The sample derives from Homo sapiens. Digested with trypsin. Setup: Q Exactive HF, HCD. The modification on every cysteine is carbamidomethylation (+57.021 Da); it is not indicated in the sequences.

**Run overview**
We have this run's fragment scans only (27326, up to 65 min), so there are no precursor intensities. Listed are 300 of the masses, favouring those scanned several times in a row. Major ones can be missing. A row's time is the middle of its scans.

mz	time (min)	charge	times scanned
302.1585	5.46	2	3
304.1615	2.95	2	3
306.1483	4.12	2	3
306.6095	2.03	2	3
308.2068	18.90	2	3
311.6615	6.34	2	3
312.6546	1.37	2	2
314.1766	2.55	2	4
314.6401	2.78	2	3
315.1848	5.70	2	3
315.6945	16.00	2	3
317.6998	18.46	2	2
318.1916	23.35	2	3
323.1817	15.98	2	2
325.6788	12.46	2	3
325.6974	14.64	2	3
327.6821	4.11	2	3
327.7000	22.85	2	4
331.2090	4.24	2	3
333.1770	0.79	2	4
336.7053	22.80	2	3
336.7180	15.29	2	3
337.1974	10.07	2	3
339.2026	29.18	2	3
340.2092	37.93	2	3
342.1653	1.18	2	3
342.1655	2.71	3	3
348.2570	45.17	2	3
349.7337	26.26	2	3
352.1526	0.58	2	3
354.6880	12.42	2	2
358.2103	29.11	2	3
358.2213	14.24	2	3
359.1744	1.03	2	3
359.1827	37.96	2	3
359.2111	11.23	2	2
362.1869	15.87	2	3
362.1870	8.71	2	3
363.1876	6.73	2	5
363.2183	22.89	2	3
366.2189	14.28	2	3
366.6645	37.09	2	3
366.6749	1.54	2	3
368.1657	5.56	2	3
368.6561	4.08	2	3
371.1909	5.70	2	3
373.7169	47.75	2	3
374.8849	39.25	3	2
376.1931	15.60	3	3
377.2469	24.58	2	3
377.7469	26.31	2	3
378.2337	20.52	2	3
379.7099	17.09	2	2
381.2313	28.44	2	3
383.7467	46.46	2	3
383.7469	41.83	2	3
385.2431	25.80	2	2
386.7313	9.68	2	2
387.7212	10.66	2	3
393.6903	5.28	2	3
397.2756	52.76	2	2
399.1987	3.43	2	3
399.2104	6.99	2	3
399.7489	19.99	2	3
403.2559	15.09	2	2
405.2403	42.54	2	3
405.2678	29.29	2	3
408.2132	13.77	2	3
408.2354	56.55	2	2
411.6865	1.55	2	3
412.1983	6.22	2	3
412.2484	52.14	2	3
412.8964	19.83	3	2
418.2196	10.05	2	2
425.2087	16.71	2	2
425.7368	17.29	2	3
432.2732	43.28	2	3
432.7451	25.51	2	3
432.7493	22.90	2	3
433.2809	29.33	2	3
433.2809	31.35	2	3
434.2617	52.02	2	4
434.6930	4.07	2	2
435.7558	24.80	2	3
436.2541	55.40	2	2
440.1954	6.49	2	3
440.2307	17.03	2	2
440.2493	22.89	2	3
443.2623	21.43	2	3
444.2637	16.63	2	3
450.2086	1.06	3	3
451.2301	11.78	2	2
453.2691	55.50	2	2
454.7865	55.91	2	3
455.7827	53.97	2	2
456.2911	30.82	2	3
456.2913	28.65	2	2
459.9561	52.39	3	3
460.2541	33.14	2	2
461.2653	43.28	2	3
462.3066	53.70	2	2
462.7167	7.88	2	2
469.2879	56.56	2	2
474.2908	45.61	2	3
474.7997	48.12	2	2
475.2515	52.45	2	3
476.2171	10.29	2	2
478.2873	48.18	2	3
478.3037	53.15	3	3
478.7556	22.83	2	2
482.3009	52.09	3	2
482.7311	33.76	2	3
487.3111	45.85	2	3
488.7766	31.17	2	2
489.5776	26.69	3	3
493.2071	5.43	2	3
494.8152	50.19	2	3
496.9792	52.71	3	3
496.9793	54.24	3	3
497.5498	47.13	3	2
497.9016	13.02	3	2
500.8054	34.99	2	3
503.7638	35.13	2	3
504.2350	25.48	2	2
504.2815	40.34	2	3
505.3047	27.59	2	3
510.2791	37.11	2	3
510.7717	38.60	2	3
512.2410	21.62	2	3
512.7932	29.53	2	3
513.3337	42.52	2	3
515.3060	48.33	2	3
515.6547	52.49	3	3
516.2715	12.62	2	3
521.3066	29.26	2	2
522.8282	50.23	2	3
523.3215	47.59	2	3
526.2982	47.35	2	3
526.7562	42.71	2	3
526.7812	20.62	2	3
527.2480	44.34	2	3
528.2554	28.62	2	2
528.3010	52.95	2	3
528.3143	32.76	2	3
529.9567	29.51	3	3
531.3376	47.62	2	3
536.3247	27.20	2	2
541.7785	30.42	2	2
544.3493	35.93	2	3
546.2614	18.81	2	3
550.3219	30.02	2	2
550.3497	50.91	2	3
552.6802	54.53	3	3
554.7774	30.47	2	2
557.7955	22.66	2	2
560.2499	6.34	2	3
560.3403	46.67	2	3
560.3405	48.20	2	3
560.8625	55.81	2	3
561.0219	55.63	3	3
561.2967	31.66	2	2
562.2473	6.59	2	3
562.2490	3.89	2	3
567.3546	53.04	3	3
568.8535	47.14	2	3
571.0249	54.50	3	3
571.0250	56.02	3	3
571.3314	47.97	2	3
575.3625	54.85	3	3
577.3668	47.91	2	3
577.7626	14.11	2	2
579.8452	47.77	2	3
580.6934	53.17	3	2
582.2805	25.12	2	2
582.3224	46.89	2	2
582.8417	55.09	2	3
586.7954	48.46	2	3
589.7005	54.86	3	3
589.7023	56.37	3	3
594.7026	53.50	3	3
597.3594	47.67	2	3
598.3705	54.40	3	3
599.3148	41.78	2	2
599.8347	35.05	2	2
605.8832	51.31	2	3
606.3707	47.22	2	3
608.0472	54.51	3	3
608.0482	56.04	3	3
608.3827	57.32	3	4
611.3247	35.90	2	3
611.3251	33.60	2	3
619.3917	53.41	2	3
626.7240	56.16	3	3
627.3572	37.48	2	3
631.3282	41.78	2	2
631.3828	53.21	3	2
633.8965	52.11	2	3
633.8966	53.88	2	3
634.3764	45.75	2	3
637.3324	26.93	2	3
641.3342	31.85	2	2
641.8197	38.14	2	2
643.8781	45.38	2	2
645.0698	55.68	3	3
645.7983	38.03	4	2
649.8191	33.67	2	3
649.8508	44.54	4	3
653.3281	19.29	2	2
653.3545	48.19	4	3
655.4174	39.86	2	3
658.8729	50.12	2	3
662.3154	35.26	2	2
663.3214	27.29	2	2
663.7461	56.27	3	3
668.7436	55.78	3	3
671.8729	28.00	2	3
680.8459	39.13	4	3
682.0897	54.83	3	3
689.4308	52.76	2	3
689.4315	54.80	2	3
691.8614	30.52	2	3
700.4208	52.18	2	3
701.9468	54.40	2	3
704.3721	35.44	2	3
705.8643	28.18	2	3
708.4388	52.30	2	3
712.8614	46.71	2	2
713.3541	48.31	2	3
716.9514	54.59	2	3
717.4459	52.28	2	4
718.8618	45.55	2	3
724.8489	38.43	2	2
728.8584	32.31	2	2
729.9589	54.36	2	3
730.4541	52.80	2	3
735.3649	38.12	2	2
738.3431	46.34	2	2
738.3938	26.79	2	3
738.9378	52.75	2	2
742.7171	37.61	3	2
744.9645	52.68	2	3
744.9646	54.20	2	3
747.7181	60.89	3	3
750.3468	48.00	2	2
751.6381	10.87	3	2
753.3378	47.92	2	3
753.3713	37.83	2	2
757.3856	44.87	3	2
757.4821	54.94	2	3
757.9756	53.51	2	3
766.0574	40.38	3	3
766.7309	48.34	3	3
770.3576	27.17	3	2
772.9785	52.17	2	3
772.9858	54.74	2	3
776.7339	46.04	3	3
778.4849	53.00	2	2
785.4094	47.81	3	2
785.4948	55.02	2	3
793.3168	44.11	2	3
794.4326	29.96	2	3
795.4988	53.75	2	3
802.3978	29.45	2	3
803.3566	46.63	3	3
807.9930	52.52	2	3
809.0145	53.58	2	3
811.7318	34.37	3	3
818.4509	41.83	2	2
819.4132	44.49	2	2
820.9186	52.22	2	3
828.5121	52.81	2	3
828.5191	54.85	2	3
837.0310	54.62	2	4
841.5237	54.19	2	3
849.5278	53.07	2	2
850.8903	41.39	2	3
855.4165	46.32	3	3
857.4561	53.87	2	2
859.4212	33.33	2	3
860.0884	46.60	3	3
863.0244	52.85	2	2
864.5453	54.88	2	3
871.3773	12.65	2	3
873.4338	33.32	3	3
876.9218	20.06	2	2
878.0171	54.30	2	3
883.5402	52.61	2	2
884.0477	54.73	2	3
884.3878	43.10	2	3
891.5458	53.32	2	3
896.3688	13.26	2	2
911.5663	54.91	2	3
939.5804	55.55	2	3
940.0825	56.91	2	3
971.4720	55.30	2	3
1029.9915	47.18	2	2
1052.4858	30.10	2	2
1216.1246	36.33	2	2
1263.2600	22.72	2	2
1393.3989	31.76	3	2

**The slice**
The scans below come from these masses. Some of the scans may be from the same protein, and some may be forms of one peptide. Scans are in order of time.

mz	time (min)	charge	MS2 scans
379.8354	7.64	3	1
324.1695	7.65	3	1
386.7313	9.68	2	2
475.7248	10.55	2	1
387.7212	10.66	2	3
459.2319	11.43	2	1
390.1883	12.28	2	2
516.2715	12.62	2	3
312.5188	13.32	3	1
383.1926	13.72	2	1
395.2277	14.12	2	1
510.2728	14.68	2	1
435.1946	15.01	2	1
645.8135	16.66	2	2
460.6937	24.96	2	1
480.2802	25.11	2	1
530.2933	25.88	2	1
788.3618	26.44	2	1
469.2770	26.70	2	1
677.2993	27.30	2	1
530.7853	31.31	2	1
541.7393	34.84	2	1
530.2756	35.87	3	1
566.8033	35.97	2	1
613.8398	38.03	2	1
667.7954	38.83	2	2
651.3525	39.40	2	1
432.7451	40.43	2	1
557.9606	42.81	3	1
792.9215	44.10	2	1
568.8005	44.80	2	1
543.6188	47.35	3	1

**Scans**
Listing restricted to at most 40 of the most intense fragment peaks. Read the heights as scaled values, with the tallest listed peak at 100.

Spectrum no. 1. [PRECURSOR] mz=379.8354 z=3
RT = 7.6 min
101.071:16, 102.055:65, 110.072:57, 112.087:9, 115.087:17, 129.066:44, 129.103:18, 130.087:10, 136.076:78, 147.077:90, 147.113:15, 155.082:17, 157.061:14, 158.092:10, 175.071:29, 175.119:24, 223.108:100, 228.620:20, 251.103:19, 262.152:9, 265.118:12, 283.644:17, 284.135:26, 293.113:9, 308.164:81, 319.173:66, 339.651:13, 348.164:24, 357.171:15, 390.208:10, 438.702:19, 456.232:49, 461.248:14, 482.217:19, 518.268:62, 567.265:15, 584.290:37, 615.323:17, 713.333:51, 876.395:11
Peak assignments: int(SY-CO) = 223.108, a2 = 147.077, Y immonium = 136.076, y3 = 319.173, E immonium = 102.055, H immonium = 110.072, y6 = 713.333, y4 = 456.232, y5 = 584.290, b2 = 175.071, y5-NH3++ = 284.135, y1 = 175.119, y6-H2O++ = 348.164, y4++ = 228.620, int(SY) = 251.103, y7++ = 438.702, y8++ = 482.217, y5-H2O++ = 283.644, Q immonium = 101.071, y5-NH3 = 567.265, y6++ = 357.171, b2-H2O = 157.061, int(YE-CO) = 265.118, y7 = 876.395, y1-NH3 = 158.092, R-NH3 immonium = 112.087, int(YE) = 293.113, y2 = 262.152
ID: SSSYEQHGSR, 0.99
Protein: Hornerin (HRNR, Q86YZ3), a common contaminant

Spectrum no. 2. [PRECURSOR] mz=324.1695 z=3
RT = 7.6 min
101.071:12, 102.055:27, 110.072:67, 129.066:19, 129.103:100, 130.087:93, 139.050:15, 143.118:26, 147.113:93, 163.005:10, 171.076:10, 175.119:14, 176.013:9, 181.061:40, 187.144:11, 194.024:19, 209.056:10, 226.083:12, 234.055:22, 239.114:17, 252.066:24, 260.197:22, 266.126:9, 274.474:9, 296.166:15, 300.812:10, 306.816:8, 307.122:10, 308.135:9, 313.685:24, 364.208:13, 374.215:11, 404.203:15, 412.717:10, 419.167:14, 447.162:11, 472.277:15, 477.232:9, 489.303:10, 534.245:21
Peak assignments: y1-H2O = 129.103, y1-NH3 = 130.087, y1 = 147.113, H immonium = 110.072, a1 = 102.055, y5++ = 313.685, y2 = 260.197, int(TH) = 239.114, y4-NH3 = 472.277, y6++ = 364.208, Q immonium = 101.071, b2-H2O = 226.083, y4 = 489.303, y7-NH3++ = 412.717, int(HQ) = 266.126
ID: ENTHQTLK, 0.99
Protein: MICOS complex subunit MIC19 (CHCHD3, Q9NX63)

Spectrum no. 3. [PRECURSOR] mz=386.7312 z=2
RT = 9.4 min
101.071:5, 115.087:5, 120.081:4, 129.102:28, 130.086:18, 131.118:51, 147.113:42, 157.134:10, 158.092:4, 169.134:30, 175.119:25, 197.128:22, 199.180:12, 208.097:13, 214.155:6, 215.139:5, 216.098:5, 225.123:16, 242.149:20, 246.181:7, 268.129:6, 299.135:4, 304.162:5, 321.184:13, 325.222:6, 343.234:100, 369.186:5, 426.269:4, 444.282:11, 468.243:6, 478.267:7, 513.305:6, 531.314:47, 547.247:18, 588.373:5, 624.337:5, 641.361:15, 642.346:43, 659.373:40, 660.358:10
Peak assignments: y3 = 343.234, y5 = 531.314, y6-NH3 = 642.346, y1 = 147.113, y6 = 659.373, int(PV-CO) = 169.134, y1-H2O = 129.102, int(PV) = 197.128, b2 = 242.149, y1-NH3 = 130.086, b2-NH3 = 225.123, y6-H2O = 641.361, y6-H2O++ = 321.184, y4 = 444.282, y2 = 246.181, y5-H2O = 513.305, a2 = 214.155, y3-H2O = 325.222, int(QS) = 216.098, Q immonium = 101.071, y4-H2O = 426.269
ID: IQSTPVK, 0.99
Protein: Ras-related protein Rab-1A (RAB1A, P62820)

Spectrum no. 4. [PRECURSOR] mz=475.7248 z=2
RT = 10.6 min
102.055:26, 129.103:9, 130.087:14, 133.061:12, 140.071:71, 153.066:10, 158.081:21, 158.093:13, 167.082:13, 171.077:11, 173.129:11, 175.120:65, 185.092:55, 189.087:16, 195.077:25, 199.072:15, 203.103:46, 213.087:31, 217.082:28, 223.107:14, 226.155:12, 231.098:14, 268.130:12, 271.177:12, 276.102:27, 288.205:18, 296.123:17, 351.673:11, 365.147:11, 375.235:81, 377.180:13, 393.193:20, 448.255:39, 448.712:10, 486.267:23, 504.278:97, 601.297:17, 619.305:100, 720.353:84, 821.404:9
Peak assignments: y5 = 619.305, y4 = 504.278, y6 = 720.353, y3 = 375.235, y1 = 175.120, a2 = 203.103, b2-H2O = 213.087, int(TD) = 217.082, a1 = 102.055, y4-H2O = 486.267, y2 = 288.205, y5-H2O = 601.297, int(TD-CO) = 189.087, int(TD-H2O) = 199.072, b2 = 231.098, y1-NH3 = 158.093, y2-NH3 = 271.177, y6-H2O++ = 351.673, y7 = 821.404
ID: ETTDESLR, 0.99
Protein: Heterogeneous nuclear ribonucleoprotein A1 (HNRNPA1, P09651) (or a close relative)

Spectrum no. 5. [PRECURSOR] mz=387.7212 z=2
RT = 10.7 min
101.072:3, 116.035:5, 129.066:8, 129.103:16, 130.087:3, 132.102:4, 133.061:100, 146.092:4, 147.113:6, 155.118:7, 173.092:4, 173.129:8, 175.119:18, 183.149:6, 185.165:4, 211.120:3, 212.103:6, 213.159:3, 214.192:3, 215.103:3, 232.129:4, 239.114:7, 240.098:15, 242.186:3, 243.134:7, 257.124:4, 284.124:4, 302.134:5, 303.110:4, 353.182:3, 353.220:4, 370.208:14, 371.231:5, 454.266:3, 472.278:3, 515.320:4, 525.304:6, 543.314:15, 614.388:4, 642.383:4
Peak assignments: y1 = 133.061, b5 = 543.314, int(LE) = 243.134, b5-H2O = 525.304, int(ETA) = 302.134, b3 = 371.231, y1-NH3 = 116.035, b6 = 642.383, int(TA) = 173.092, y2 = 232.129, a5 = 515.320, int(ETA-H2O) = 284.124, b3-H2O = 353.220, a6 = 614.388, b2 = 242.186, a2 = 214.192, y2-NH3 = 215.103, b4 = 472.278, b4-H2O = 454.266
ID: KLETAVN, 0.98
Protein: Non-selective voltage-gated ion channel VDAC1 (VDAC1, P21796)

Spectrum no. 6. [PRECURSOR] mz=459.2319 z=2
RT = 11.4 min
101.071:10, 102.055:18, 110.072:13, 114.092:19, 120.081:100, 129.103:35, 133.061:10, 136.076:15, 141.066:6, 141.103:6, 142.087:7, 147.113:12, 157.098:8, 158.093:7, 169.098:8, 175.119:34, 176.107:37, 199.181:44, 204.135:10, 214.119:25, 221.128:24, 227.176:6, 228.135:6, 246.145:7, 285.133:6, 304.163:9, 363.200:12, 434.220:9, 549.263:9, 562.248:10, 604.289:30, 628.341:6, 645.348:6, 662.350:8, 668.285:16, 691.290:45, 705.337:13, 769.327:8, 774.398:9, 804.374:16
Peak assignments: y5 = 691.290, a2 = 199.181, y1 = 175.119, E immonium = 102.055, y6 = 804.374, y4 = 562.248, y2 = 304.163, y1-NH3 = 158.093, b2 = 227.176
ID: IIEEEER, 0.98
Protein: Retinol dehydrogenase 13 (RDH13, Q8NBN7) (or a close relative)

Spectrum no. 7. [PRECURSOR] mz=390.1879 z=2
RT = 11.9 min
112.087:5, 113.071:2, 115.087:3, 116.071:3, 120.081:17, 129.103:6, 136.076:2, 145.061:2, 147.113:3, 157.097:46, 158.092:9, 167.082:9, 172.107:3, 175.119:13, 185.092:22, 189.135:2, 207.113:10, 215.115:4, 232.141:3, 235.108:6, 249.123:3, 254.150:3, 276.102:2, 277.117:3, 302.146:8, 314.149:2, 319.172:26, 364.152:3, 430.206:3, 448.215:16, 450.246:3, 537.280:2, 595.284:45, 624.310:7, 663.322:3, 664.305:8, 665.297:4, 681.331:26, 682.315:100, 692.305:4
Peak assignments: y6 = 682.315, a2 = 157.097, y5 = 595.284, y3 = 319.172, b2 = 185.092, F immonium = 120.081, y4 = 448.215, y1 = 175.119, int(SF-CO) = 207.113, y1-NH3 = 158.092, b2-H2O = 167.082, y3-NH3 = 302.146, y6-H2O = 664.305, int(SF) = 235.108, R-NH3 immonium = 112.087, y2-NH3 = 215.115, y2 = 232.141, y4-H2O = 430.206, int(SFE) = 364.152, int(FE) = 277.117, int(FE-CO) = 249.123, b3-H2O = 314.149, int(SG) = 145.061
ID: PSFESGR, 0.99
Protein: RNA-binding motif protein, X chromosome (RBMX, P38159)

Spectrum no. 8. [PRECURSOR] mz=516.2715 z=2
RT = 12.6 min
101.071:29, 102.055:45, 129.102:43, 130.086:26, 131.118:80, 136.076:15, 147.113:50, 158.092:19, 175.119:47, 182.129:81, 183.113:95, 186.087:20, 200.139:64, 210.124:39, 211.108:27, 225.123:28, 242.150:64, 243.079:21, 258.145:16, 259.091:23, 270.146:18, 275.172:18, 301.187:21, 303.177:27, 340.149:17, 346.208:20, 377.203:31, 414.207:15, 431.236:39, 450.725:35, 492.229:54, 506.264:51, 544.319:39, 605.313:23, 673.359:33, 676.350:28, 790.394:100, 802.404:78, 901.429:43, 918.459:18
Peak assignments: y7 = 790.394, b2 = 242.150, y4 = 492.229, y1 = 147.113, E immonium = 102.055, y8-NH3 = 901.429, y1-H2O = 129.102, y8-H2O++ = 450.725, y3 = 377.203, Q immonium = 101.071, b2-NH3 = 225.123, y6 = 676.350, y1-NH3 = 130.086, y5 = 605.313, y8 = 918.459, y2-H2O = 258.145
ID: IQNAIDTEK, 0.99
Protein: ATP synthase peripheral stalk subunit b, mitochondrial (ATP5PB, P24539)

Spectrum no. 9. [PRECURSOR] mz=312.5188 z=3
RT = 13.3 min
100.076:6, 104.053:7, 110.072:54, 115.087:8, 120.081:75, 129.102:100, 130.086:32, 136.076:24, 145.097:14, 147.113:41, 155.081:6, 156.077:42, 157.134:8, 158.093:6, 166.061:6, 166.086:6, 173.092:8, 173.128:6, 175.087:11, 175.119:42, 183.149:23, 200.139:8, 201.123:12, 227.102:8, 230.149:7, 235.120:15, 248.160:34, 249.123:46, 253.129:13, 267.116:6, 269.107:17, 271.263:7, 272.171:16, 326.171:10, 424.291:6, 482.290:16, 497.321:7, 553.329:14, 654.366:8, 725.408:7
Peak assignments: H immonium = 110.072, y1 = 175.119, a2 = 183.149, y4 = 482.290, y5 = 553.329, y6 = 654.366, y7 = 725.408, y1-NH3 = 158.093
ID: PIATAGLHR, 0.80
Protein: NADH dehydrogenase [ubiquinone] 1 subunit C2 (NDUFC2, O95298) (or a close relative), if the peptide is right

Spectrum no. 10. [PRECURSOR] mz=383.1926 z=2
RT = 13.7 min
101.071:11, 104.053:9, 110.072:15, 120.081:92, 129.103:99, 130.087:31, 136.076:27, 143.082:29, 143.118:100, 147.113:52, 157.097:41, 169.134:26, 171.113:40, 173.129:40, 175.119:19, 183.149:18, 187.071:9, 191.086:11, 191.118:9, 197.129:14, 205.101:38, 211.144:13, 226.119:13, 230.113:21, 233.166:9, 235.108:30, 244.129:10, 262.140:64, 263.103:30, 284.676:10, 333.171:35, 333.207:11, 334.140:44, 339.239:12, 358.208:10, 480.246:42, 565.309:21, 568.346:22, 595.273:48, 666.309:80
Peak assignments: a2 = 143.118, y1-H2O = 129.103, F immonium = 120.081, y6 = 666.309, y2 = 262.140, y1 = 147.113, y5 = 595.273, int(ADF) = 334.140, y4 = 480.246, b2 = 171.113, y1-NH3 = 130.087, int(DF) = 263.103, int(DF-CO) = 235.108, y2-H2O = 244.129, int(AD) = 187.071
ID: VADFADK, 0.99
Protein: ATP synthase peripheral stalk subunit b, mitochondrial (ATP5PB, P24539)

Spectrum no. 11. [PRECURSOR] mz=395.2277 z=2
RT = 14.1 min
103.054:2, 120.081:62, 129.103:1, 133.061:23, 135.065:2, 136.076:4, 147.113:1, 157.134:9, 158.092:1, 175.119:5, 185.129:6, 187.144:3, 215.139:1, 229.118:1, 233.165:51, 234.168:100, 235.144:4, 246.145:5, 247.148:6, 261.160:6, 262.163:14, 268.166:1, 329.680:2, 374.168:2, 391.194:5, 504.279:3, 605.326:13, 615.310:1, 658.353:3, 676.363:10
Peak assignments: y5 = 605.326, y6 = 676.363, a2 = 157.134, b2 = 185.129, y3 = 391.194, y1 = 175.119, y4 = 504.279, y6-H2O = 658.353, y6-H2O++ = 329.680, y3-NH3 = 374.168, b3-H2O = 268.166, y1-NH3 = 158.092
ID: LATLESR, 0.99
Protein: Small conductance calcium-activated potassium channel protein 1 (KCNN1, Q92952)

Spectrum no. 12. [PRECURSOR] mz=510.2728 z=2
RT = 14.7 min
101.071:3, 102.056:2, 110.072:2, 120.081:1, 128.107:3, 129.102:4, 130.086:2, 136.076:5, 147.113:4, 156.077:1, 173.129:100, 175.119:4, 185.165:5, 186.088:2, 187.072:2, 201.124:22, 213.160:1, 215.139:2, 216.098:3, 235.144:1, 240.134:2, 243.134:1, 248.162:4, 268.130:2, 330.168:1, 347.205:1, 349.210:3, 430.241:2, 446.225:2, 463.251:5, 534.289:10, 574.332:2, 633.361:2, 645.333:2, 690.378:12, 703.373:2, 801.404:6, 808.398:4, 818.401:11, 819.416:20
Peak assignments: no assignments
ID: no confident match

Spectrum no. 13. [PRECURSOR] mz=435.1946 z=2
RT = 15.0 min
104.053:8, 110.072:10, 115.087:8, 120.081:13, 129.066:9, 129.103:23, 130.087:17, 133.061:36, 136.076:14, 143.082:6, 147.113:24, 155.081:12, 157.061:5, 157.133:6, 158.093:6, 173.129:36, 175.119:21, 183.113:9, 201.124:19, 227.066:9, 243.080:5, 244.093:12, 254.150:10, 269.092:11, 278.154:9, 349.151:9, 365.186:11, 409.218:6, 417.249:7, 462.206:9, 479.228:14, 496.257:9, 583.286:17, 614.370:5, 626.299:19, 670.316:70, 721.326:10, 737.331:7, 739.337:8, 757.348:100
Peak assignments: no assignments
ID: unidentified

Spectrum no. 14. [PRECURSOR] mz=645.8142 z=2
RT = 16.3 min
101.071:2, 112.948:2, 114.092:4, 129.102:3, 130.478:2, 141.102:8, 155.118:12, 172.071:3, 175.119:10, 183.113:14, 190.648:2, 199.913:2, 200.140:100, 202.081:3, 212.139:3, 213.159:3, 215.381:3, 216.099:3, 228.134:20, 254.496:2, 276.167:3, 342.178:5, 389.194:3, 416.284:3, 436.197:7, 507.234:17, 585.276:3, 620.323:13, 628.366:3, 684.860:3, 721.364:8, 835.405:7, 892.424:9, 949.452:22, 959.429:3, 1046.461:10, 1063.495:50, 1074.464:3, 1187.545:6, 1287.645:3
Peak assignments: a2 = 200.140, y10 = 1063.495, y9 = 949.452, b2 = 228.134, y4 = 507.234, y5 = 620.323, y10-NH3 = 1046.461, y1 = 175.119, y8 = 892.424, y6 = 721.364, y3 = 436.197, y7 = 835.405, b3 = 342.178, int(NG) = 172.071, y2 = 276.167, int(NT) = 216.099
ID: NINGGNTLACTR, 0.99
Protein: Succinate dehydrogenase [ubiquinone] iron-sulfur subunit, mitochondrial (SDHB, P21912)

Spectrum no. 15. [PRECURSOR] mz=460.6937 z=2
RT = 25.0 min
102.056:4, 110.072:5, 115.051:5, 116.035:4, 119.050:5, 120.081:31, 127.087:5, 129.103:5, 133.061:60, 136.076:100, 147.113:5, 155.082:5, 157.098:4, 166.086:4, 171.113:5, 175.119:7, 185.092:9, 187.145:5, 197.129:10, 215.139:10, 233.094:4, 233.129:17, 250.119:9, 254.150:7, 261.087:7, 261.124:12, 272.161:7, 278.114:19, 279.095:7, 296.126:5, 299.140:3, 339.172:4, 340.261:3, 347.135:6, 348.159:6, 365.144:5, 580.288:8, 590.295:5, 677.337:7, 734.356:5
Peak assignments: Y immonium = 136.076, y1 = 133.061, b2 = 278.114, int(PY-CO) = 233.129, int(PY) = 261.124, int(SP) = 185.092, a2 = 250.119, y2-NH3 = 279.095, b2-NH3 = 261.087, b3-H2O = 347.135, y2 = 296.126, b3 = 365.144, y1-H2O = 115.051, int(SP-CO) = 157.098, y1-NH3 = 116.035
ID: NYSPYYN, 0.95
Protein: Keratin, type I cytoskeletal 9 (KRT9, P35527) (or a close relative), a common contaminant

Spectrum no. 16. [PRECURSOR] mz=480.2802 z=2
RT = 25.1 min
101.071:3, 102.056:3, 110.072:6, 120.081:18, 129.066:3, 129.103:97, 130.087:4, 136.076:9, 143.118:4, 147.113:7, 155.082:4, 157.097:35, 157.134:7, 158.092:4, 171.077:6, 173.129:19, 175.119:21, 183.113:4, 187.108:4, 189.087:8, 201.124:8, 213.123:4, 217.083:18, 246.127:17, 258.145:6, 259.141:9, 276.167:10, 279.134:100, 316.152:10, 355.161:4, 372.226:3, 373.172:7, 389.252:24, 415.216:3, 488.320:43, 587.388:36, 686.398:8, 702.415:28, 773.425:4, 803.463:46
Peak assignments: a2 = 129.103, y7 = 803.463, y4 = 488.320, y5 = 587.388, b2 = 157.097, y6 = 702.415, y3 = 389.252, y1 = 175.119, int(VT-CO) = 173.129, int(TD) = 217.083, y2 = 276.167, int(VTD) = 316.152, y2-NH3 = 259.141, int(TD-CO) = 189.087, int(VT) = 201.124, b4 = 373.172, b3 = 258.145, y1-NH3 = 158.092, b4-H2O = 355.161, int(VT-H2O) = 183.113, int(VTDV) = 415.216, y3-NH3 = 372.226
ID: GVTDVVITR, 0.99
Protein: 2-oxoglutarate and iron-dependent oxygenase domain-containing protein 3 (OGFOD3, Q6PK18)

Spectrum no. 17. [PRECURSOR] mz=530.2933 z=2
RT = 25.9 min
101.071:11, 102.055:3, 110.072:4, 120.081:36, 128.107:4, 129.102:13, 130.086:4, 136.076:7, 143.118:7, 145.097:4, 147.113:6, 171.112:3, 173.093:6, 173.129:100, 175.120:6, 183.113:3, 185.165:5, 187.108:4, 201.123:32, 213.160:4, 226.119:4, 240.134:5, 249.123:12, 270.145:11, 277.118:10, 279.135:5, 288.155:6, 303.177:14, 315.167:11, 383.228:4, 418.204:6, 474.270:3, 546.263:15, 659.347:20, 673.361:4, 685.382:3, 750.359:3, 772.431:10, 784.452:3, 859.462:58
Peak assignments: a2 = 173.129, y8 = 859.462, b2 = 201.123, y6 = 659.347, y5 = 546.263, y3 = 303.177, b3-H2O = 270.145, Q immonium = 101.071, y7 = 772.431, y4 = 418.204, y1 = 175.120, b3 = 288.155, b4-H2O = 383.228, int(VS) = 187.108, b2-H2O = 183.113
ID: TVSLIQDAGR, 0.99
Protein: Peptidyl-tRNA hydrolase 2, mitochondrial (PTRH2, Q9Y3E5)

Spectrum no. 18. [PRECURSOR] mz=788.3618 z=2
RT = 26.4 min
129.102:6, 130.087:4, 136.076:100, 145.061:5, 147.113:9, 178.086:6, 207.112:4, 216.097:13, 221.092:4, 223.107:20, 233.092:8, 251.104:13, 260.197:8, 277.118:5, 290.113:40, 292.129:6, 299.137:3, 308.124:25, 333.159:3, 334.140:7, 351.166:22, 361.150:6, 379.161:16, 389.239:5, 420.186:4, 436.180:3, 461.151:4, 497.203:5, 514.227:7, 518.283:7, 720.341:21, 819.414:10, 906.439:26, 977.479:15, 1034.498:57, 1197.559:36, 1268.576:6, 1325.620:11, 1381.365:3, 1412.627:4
Peak assignments: Y immonium = 136.076, y10 = 1034.498, b3-H2O = 290.113, y11 = 1197.559, y8 = 906.439, b3 = 308.124, a4 = 351.166, y6 = 720.341, a2 = 223.107, b4 = 379.161, y9 = 977.479, int(SGA) = 216.097, b2 = 251.104, y13 = 1325.620, y7 = 819.414, y1 = 147.113, b2-H2O = 233.092, y2 = 260.197, y4 = 518.283, int(GAY) = 292.129, b4-H2O = 361.150, y1-H2O = 129.102, int(SG) = 145.061, y3 = 389.239, int(YG) = 221.092, int(SDEE) = 461.151, y1-NH3 = 130.087
ID: YSGAYGASVSDEELK, 0.99
Protein: MICOS complex subunit MIC19 (CHCHD3, Q9NX63)

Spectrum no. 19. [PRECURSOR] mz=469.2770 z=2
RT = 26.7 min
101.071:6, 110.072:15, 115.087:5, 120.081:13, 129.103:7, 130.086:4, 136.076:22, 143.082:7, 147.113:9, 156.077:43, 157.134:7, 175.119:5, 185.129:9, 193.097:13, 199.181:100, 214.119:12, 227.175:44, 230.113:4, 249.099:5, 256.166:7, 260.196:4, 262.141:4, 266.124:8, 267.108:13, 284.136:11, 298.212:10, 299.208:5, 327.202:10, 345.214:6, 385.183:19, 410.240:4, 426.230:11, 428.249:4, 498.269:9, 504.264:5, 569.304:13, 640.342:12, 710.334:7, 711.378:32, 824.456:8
Peak assignments: a2 = 199.181, b2 = 227.175, y1 = 156.077, y7 = 711.378, y3 = 385.183, H immonium = 110.072, y2-NH3 = 267.108, y5 = 569.304, int(AAA) = 214.119, y6 = 640.342, y2 = 284.136, b3 = 298.212, int(LAAA) = 327.202, int(LA) = 185.129, y4 = 498.269, y8 = 824.456, y2-H2O = 266.124, int(AA) = 143.082, int(LA-CO) = 157.134, int(LAA) = 256.166, Q immonium = 101.071, int(AA-CO) = 115.087, int(TQ) = 230.113
ID: ILAAALTQH, 0.99
Protein: Stomatin-like protein 2, mitochondrial (STOML2, Q9UJZ1)

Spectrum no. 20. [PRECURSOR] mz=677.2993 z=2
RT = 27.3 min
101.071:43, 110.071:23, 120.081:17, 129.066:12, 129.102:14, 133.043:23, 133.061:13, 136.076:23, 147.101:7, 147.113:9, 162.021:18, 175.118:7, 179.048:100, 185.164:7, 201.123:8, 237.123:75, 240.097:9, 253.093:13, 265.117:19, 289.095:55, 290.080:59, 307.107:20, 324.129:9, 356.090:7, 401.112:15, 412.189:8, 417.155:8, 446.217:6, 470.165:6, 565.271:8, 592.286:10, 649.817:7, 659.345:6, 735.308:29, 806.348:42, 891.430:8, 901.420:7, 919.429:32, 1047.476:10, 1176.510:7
Peak assignments: y1 = 179.048, a2 = 237.123, y2-NH3 = 290.080, y2-H2O = 289.095, Q immonium = 101.071, b7 = 806.348, b8 = 919.429, b6 = 735.308, Y immonium = 136.076, H immonium = 110.071, C(cam) immonium = 133.043, y2 = 307.107, b2 = 265.117, F immonium = 120.081, int(HD) = 253.093, b9 = 1047.476, int(AHD) = 324.129, b3 = 412.189, y3-H2O = 417.155, a8 = 891.430, b8-H2O = 901.420
ID: TYFAHDALQQC, 0.99
Protein: Small ribosomal subunit protein uS17m (MRPS17, Q9Y2R5)

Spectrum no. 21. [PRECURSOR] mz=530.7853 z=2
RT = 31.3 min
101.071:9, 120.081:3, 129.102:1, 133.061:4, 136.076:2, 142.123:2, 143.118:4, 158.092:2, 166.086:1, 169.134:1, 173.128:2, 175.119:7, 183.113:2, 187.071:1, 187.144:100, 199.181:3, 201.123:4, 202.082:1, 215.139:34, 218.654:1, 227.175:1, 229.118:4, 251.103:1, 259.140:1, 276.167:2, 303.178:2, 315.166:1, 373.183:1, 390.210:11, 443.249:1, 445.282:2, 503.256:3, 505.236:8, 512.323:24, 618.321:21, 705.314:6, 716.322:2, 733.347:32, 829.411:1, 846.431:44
Peak assignments: a2 = 187.144, y7 = 846.431, b2 = 215.139, y6 = 733.347, y5 = 618.321, y3 = 390.210, y4 = 505.236, y1 = 175.119, int(LD-CO) = 201.123, int(LD) = 229.118, int(LL-CO) = 199.181, y1-NH3 = 158.092, y6-NH3 = 716.322, y2 = 276.167, int(LL) = 227.175, b4 = 443.249, y2-NH3 = 259.140, y7-NH3 = 829.411, y3-NH3 = 373.183
ID: TLLDIDNTR, 0.99
Protein: Keratin, type I cytoskeletal 9 (KRT9, P35527) (or a close relative), a common contaminant

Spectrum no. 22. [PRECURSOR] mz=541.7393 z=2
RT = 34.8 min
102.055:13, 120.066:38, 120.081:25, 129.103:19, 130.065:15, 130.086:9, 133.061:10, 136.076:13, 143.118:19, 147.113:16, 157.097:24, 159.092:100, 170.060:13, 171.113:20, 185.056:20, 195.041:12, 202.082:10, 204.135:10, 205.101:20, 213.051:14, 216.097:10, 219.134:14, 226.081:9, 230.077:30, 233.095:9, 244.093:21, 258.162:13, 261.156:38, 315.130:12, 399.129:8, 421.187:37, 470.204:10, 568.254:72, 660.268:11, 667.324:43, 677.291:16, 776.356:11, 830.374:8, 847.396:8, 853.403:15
Peak assignments: W immonium = 159.092, y5 = 568.254, y6 = 667.324, y3 = 261.156, y4 = 421.187, b2 = 230.077, F immonium = 120.081, y1-H2O = 129.103, y1 = 147.113, y7 = 853.403, b2-NH3 = 213.051, y2 = 204.135, a2 = 202.082, y1-NH3 = 130.086, b3-NH3 = 399.129
ID: DNWVFCGGK, 0.99
Protein: Protein FAM3C (FAM3C, Q92520)

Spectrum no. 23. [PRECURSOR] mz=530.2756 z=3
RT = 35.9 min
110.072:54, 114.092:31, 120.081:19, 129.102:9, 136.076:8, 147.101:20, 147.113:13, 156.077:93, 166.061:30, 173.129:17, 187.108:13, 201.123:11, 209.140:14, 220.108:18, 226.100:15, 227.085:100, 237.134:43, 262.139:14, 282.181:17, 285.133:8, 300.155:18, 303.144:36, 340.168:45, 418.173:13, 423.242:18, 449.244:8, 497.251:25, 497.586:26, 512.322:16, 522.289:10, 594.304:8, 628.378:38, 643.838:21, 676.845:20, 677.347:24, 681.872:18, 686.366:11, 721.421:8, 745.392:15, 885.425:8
Peak assignments: no assignments
ID: unassigned

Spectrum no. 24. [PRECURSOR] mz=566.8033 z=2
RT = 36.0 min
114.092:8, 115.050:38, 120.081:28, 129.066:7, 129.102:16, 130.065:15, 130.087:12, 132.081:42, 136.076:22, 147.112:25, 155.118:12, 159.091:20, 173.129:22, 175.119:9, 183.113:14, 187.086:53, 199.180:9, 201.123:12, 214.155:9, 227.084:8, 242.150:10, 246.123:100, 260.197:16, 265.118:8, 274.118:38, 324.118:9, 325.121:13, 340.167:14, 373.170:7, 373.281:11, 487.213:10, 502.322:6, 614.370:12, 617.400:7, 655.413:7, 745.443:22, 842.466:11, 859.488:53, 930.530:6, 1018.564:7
Peak assignments: a2 = 246.123, y8 = 859.488, b2 = 274.118, y1 = 147.112, y7 = 745.443, W immonium = 159.091, y1-H2O = 129.102, y2 = 260.197, y1-NH3 = 130.087, y8-NH3 = 842.466, y3 = 373.281, int(GSVE) = 373.170, y4 = 502.322
ID: SWNGSVEILK, 0.95
Protein: Protein-glutamine gamma-glutamyltransferase E (TGM3, Q08188)

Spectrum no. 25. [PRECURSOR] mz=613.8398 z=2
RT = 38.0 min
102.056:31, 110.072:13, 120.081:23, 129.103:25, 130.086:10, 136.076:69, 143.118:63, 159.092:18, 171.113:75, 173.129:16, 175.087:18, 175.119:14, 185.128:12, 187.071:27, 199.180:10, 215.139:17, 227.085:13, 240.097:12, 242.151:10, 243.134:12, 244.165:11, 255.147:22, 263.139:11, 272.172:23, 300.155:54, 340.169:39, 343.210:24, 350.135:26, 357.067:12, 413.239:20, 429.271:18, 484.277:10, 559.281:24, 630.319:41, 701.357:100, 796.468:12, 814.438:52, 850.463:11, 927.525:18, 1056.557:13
Peak assignments: y7 = 701.357, b2 = 171.113, a2 = 143.118, b3 = 300.155, y8 = 814.438, y6 = 630.319, E immonium = 102.056, y3 = 343.210, y5 = 559.281, y2 = 272.172, y2-NH3 = 255.147, b4 = 413.239, y9 = 927.525, int(LE-CO) = 215.139, y1 = 175.119, y10 = 1056.557, int(LA) = 185.128, int(LE) = 243.134
ID: GLELLAASEAPR, 0.99
Protein: Active regulator of SIRT1 (RPS19BP1, Q86WX3)

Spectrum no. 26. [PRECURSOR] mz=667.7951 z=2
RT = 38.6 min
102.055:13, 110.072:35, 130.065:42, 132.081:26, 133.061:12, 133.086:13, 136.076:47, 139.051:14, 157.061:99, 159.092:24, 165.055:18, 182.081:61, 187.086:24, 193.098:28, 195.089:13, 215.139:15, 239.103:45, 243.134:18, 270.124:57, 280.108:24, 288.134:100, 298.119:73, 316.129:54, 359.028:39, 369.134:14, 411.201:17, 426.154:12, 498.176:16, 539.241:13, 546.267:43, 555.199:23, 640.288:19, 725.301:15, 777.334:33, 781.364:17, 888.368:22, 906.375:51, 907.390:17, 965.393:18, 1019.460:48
Peak assignments: a2 = 288.134, b2-H2O = 298.119, y1 = 182.081, b2 = 316.129, y8 = 906.375, y9 = 1019.460, Y immonium = 136.076, y2 = 239.103, y5 = 546.267, H immonium = 110.072, y7 = 777.334, W immonium = 159.092, y8-H2O = 888.368, int(IE) = 243.134, b8-H2O = 965.393, b3-H2O = 411.201, int(ECAH) = 498.176, int(IE-CO) = 215.139, int(CAH) = 369.134, int(HG) = 195.089, a1 = 102.055, int(CAHG) = 426.154
ID: EWIECAHGIGY, 0.99
Protein: NADH dehydrogenase [ubiquinone] iron-sulfur protein 5 (NDUFS5, O43920)

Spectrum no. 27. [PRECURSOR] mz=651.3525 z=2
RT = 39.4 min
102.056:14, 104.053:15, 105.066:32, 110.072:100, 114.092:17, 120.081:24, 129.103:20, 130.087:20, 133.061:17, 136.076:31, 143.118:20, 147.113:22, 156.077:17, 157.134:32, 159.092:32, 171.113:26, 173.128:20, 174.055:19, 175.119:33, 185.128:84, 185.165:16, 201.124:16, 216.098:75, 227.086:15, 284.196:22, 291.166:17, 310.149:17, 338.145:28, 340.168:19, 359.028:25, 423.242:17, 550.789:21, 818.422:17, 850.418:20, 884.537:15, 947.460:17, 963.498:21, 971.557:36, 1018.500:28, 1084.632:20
Peak assignments: b2 = 185.128, a2 = 157.134, y10 = 1018.500, y1 = 147.113, b3 = 284.196, y1-NH3 = 130.087, y1-H2O = 129.103, y3 = 291.166, y9 = 947.460, y8 = 818.422, E immonium = 102.056
ID: LAVAEELADVSGK, 0.99
Protein: Retinol dehydrogenase 13 (RDH13, Q8NBN7)

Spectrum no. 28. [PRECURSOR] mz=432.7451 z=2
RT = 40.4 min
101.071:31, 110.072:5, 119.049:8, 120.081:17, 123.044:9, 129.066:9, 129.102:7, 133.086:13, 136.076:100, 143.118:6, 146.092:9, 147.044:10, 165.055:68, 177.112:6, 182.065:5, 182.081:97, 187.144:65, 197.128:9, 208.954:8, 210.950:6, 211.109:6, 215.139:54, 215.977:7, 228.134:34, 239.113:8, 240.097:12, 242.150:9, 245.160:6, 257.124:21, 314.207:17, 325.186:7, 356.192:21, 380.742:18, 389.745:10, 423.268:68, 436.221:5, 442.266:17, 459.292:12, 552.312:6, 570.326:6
Peak assignments: Y immonium = 136.076, y1 = 182.081, a2 = 187.144, b2 = 215.139, int(VQ) = 228.134, Q immonium = 101.071, int(VQQ) = 356.192, int(QQ) = 257.124, b4 = 442.266, b3 = 314.207, b2-H2O = 197.128, int(QL) = 242.150, b5-H2O = 552.312, b5 = 570.326
ID: TLVQQLY, 0.98
Protein: Calcium uniporter protein, mitochondrial (MCU, Q8NE86)

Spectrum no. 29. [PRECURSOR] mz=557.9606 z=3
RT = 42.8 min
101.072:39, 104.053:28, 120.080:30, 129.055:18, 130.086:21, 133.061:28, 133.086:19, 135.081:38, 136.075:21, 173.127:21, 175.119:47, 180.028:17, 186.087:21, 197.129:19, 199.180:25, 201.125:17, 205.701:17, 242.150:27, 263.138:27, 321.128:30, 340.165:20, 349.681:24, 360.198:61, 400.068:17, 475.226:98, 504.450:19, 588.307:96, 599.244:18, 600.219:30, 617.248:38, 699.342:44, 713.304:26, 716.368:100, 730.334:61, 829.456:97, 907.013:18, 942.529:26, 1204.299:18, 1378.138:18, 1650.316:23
Peak assignments: y6 = 716.368, y4 = 475.226, y7 = 829.456, y5 = 588.307, y3 = 360.198, b7 = 730.334, y1 = 175.119, y6-NH3 = 699.342, Q immonium = 101.072, b6 = 617.248, b6-NH3 = 600.219, int(LQ) = 242.150, y8 = 942.529, b7-NH3 = 713.304, y6-H2O++ = 349.681, int(NA) = 186.087, b6-H2O = 599.244
ID: TTDNANILLQIDNAR, 0.99
Protein: Keratin, type I cytoskeletal 10 (KRT10, P13645) (or a close relative), a common contaminant

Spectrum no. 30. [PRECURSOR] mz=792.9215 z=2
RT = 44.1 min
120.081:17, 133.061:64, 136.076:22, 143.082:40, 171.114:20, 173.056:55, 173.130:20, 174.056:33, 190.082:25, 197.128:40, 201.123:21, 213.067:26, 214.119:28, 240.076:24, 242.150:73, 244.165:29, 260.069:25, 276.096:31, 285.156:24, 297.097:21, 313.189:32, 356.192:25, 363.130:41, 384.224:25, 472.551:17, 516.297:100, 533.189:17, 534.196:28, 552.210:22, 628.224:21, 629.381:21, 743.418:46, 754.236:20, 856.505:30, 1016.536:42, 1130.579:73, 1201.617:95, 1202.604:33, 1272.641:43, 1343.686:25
Peak assignments: y4 = 516.297, y10 = 1201.617, b3 = 242.150, y9 = 1130.579, y6 = 743.418, y11 = 1272.641, y8 = 1016.536, b2 = 143.082, b4 = 313.189, y7 = 856.505, int(AAA) = 214.119, b5 = 384.224, y12 = 1343.686, y5 = 629.381, int(AV) = 171.114
ID: AAVAAANCINIPLMR, 0.99
Protein: Sideroflexin-1 (SFXN1, Q9H9B4) (or a close relative)

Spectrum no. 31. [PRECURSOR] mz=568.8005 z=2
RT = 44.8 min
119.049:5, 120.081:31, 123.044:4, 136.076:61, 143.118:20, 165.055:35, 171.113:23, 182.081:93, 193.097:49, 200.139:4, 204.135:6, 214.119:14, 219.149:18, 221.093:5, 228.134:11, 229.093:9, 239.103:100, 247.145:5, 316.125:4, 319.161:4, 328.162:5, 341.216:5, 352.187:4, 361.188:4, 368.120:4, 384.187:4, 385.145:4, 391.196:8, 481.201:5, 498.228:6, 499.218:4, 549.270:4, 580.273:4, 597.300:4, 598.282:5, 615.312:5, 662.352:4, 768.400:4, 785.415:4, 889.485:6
Peak assignments: y2 = 239.103, y1 = 182.081, Y immonium = 136.076, int(IG) = 171.113, int(IG-CO) = 143.118, b2 = 214.119, int(GLG) = 228.134, int(NN) = 229.093, y4-H2O = 391.196, b6-NH3 = 598.282, y2-H2O = 221.093, b3 = 328.162, int(IGLG) = 341.216, b6 = 615.312, b8 = 785.415, b6-H2O = 597.300, int(NNS) = 316.125, y3 = 352.187
ID: VNNSSLIGLGY, 0.99
Protein: Non-selective voltage-gated ion channel VDAC1 (VDAC1, P21796)

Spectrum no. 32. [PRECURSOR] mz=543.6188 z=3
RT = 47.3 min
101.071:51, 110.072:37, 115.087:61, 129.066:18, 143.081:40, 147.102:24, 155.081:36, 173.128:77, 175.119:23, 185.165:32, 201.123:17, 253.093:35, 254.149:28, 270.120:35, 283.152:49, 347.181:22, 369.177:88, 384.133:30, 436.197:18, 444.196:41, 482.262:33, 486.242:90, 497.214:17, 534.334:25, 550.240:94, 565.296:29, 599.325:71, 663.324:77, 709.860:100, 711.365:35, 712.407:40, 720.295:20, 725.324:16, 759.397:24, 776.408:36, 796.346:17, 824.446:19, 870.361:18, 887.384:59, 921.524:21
Peak assignments: y4 = 550.240, y4-CH4SO = 486.242, int(PGVD) = 369.177, y5 = 663.324, y5-CH4SO = 599.325, a2 = 115.087, Q immonium = 101.071, b2 = 143.081, y6-CH4SO = 712.407, y6 = 776.408, int(PGVDL) = 482.262, int(PGV) = 254.149, y1 = 175.119, y3 = 436.197
ID: AAPGVDLTQLLNNM[+15.9949]R, 0.90
Protein: Keratin, type I cytoskeletal 10 (KRT10, P13645) (or a close relative), a common contaminant

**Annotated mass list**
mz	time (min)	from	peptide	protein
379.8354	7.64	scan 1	SSSYEQHGSR	HRNR, a contaminant
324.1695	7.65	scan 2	ENTHQTLK	CHCHD3
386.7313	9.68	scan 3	IQSTPVK	RAB1A
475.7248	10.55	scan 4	ETTDESLR	HNRNPA1 (or a close relative)
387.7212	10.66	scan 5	KLETAVN	VDAC1
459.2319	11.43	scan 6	IIEEEER	RDH13 (or a close relative)
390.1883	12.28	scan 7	PSFESGR	RBMX
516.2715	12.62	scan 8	IQNAIDTEK	ATP5PB
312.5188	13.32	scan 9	PIATAGLHR (uncertain)	NDUFC2 (or a close relative), if the peptide is right
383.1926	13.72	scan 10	VADFADK	ATP5PB
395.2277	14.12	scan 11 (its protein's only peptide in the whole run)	LATLESR	KCNN1 (rests on one peptide)
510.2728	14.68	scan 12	unlabelled	-
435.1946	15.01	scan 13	unlabelled	-
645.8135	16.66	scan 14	NINGGNTLACTR	SDHB
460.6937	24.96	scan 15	NYSPYYN	KRT9 (or a close relative), a contaminant
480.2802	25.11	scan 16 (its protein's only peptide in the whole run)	GVTDVVITR	OGFOD3 (rests on one peptide)
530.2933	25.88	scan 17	TVSLIQDAGR	PTRH2
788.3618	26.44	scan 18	YSGAYGASVSDEELK	CHCHD3
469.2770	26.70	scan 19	ILAAALTQH	STOML2
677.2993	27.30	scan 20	TYFAHDALQQC	MRPS17
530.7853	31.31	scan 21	TLLDIDNTR	KRT9 (or a close relative), a contaminant
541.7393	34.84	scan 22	DNWVFCGGK	FAM3C
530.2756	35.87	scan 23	unlabelled	-
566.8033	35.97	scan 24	SWNGSVEILK	TGM3
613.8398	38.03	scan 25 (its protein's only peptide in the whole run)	GLELLAASEAPR	RPS19BP1 (rests on one peptide)
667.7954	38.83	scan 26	EWIECAHGIGY	NDUFS5
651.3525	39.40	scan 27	LAVAEELADVSGK	RDH13
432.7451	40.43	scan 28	TLVQQLY	MCU
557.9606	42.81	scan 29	TTDNANILLQIDNAR	KRT10 (or a close relative), a contaminant
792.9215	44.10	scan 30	AAVAAANCINIPLMR	SFXN1 (or a close relative)
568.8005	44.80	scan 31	VNNSSLIGLGY	VDAC1
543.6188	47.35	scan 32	AAPGVDLTQLLNNM[+15.9949]R	KRT10 (or a close relative), a contaminant

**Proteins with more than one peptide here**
- Scans 2 and 18: 2 peptides of MICOS complex subunit MIC19 (CHCHD3, Q9NX63). These scans cover residues 49-63 and 196-203 of its 227 residues.
- Scans 5 and 31: 2 peptides of Non-selective voltage-gated ion channel VDAC1 (VDAC1, P21796). These scans cover residues 201-207 and 237-247 of its 283 residues.
- Scans 6 and 27: 2 peptides of Retinol dehydrogenase 13 (RDH13, Q8NBN7). These scans cover residues 111-117 and 274-286 of its 331 residues. 1 of the peptides could also come from a close relative.
- Scans 8 and 10: 2 peptides of ATP synthase peripheral stalk subunit b, mitochondrial (ATP5PB, P24539). These scans cover residues 120-126 and 146-154 of its 256 residues.
- Scans 15 and 21: 2 peptides of Keratin, type I cytoskeletal 9 (KRT9, P35527), a common contaminant. These scans cover residues 200-206 and 225-233 of its 623 residues.
- Scans 29 and 32: 2 peptides of Keratin, type I cytoskeletal 10 (KRT10, P13645), a common contaminant. These scans cover residues 214-228 and 308-322 of its 584 residues.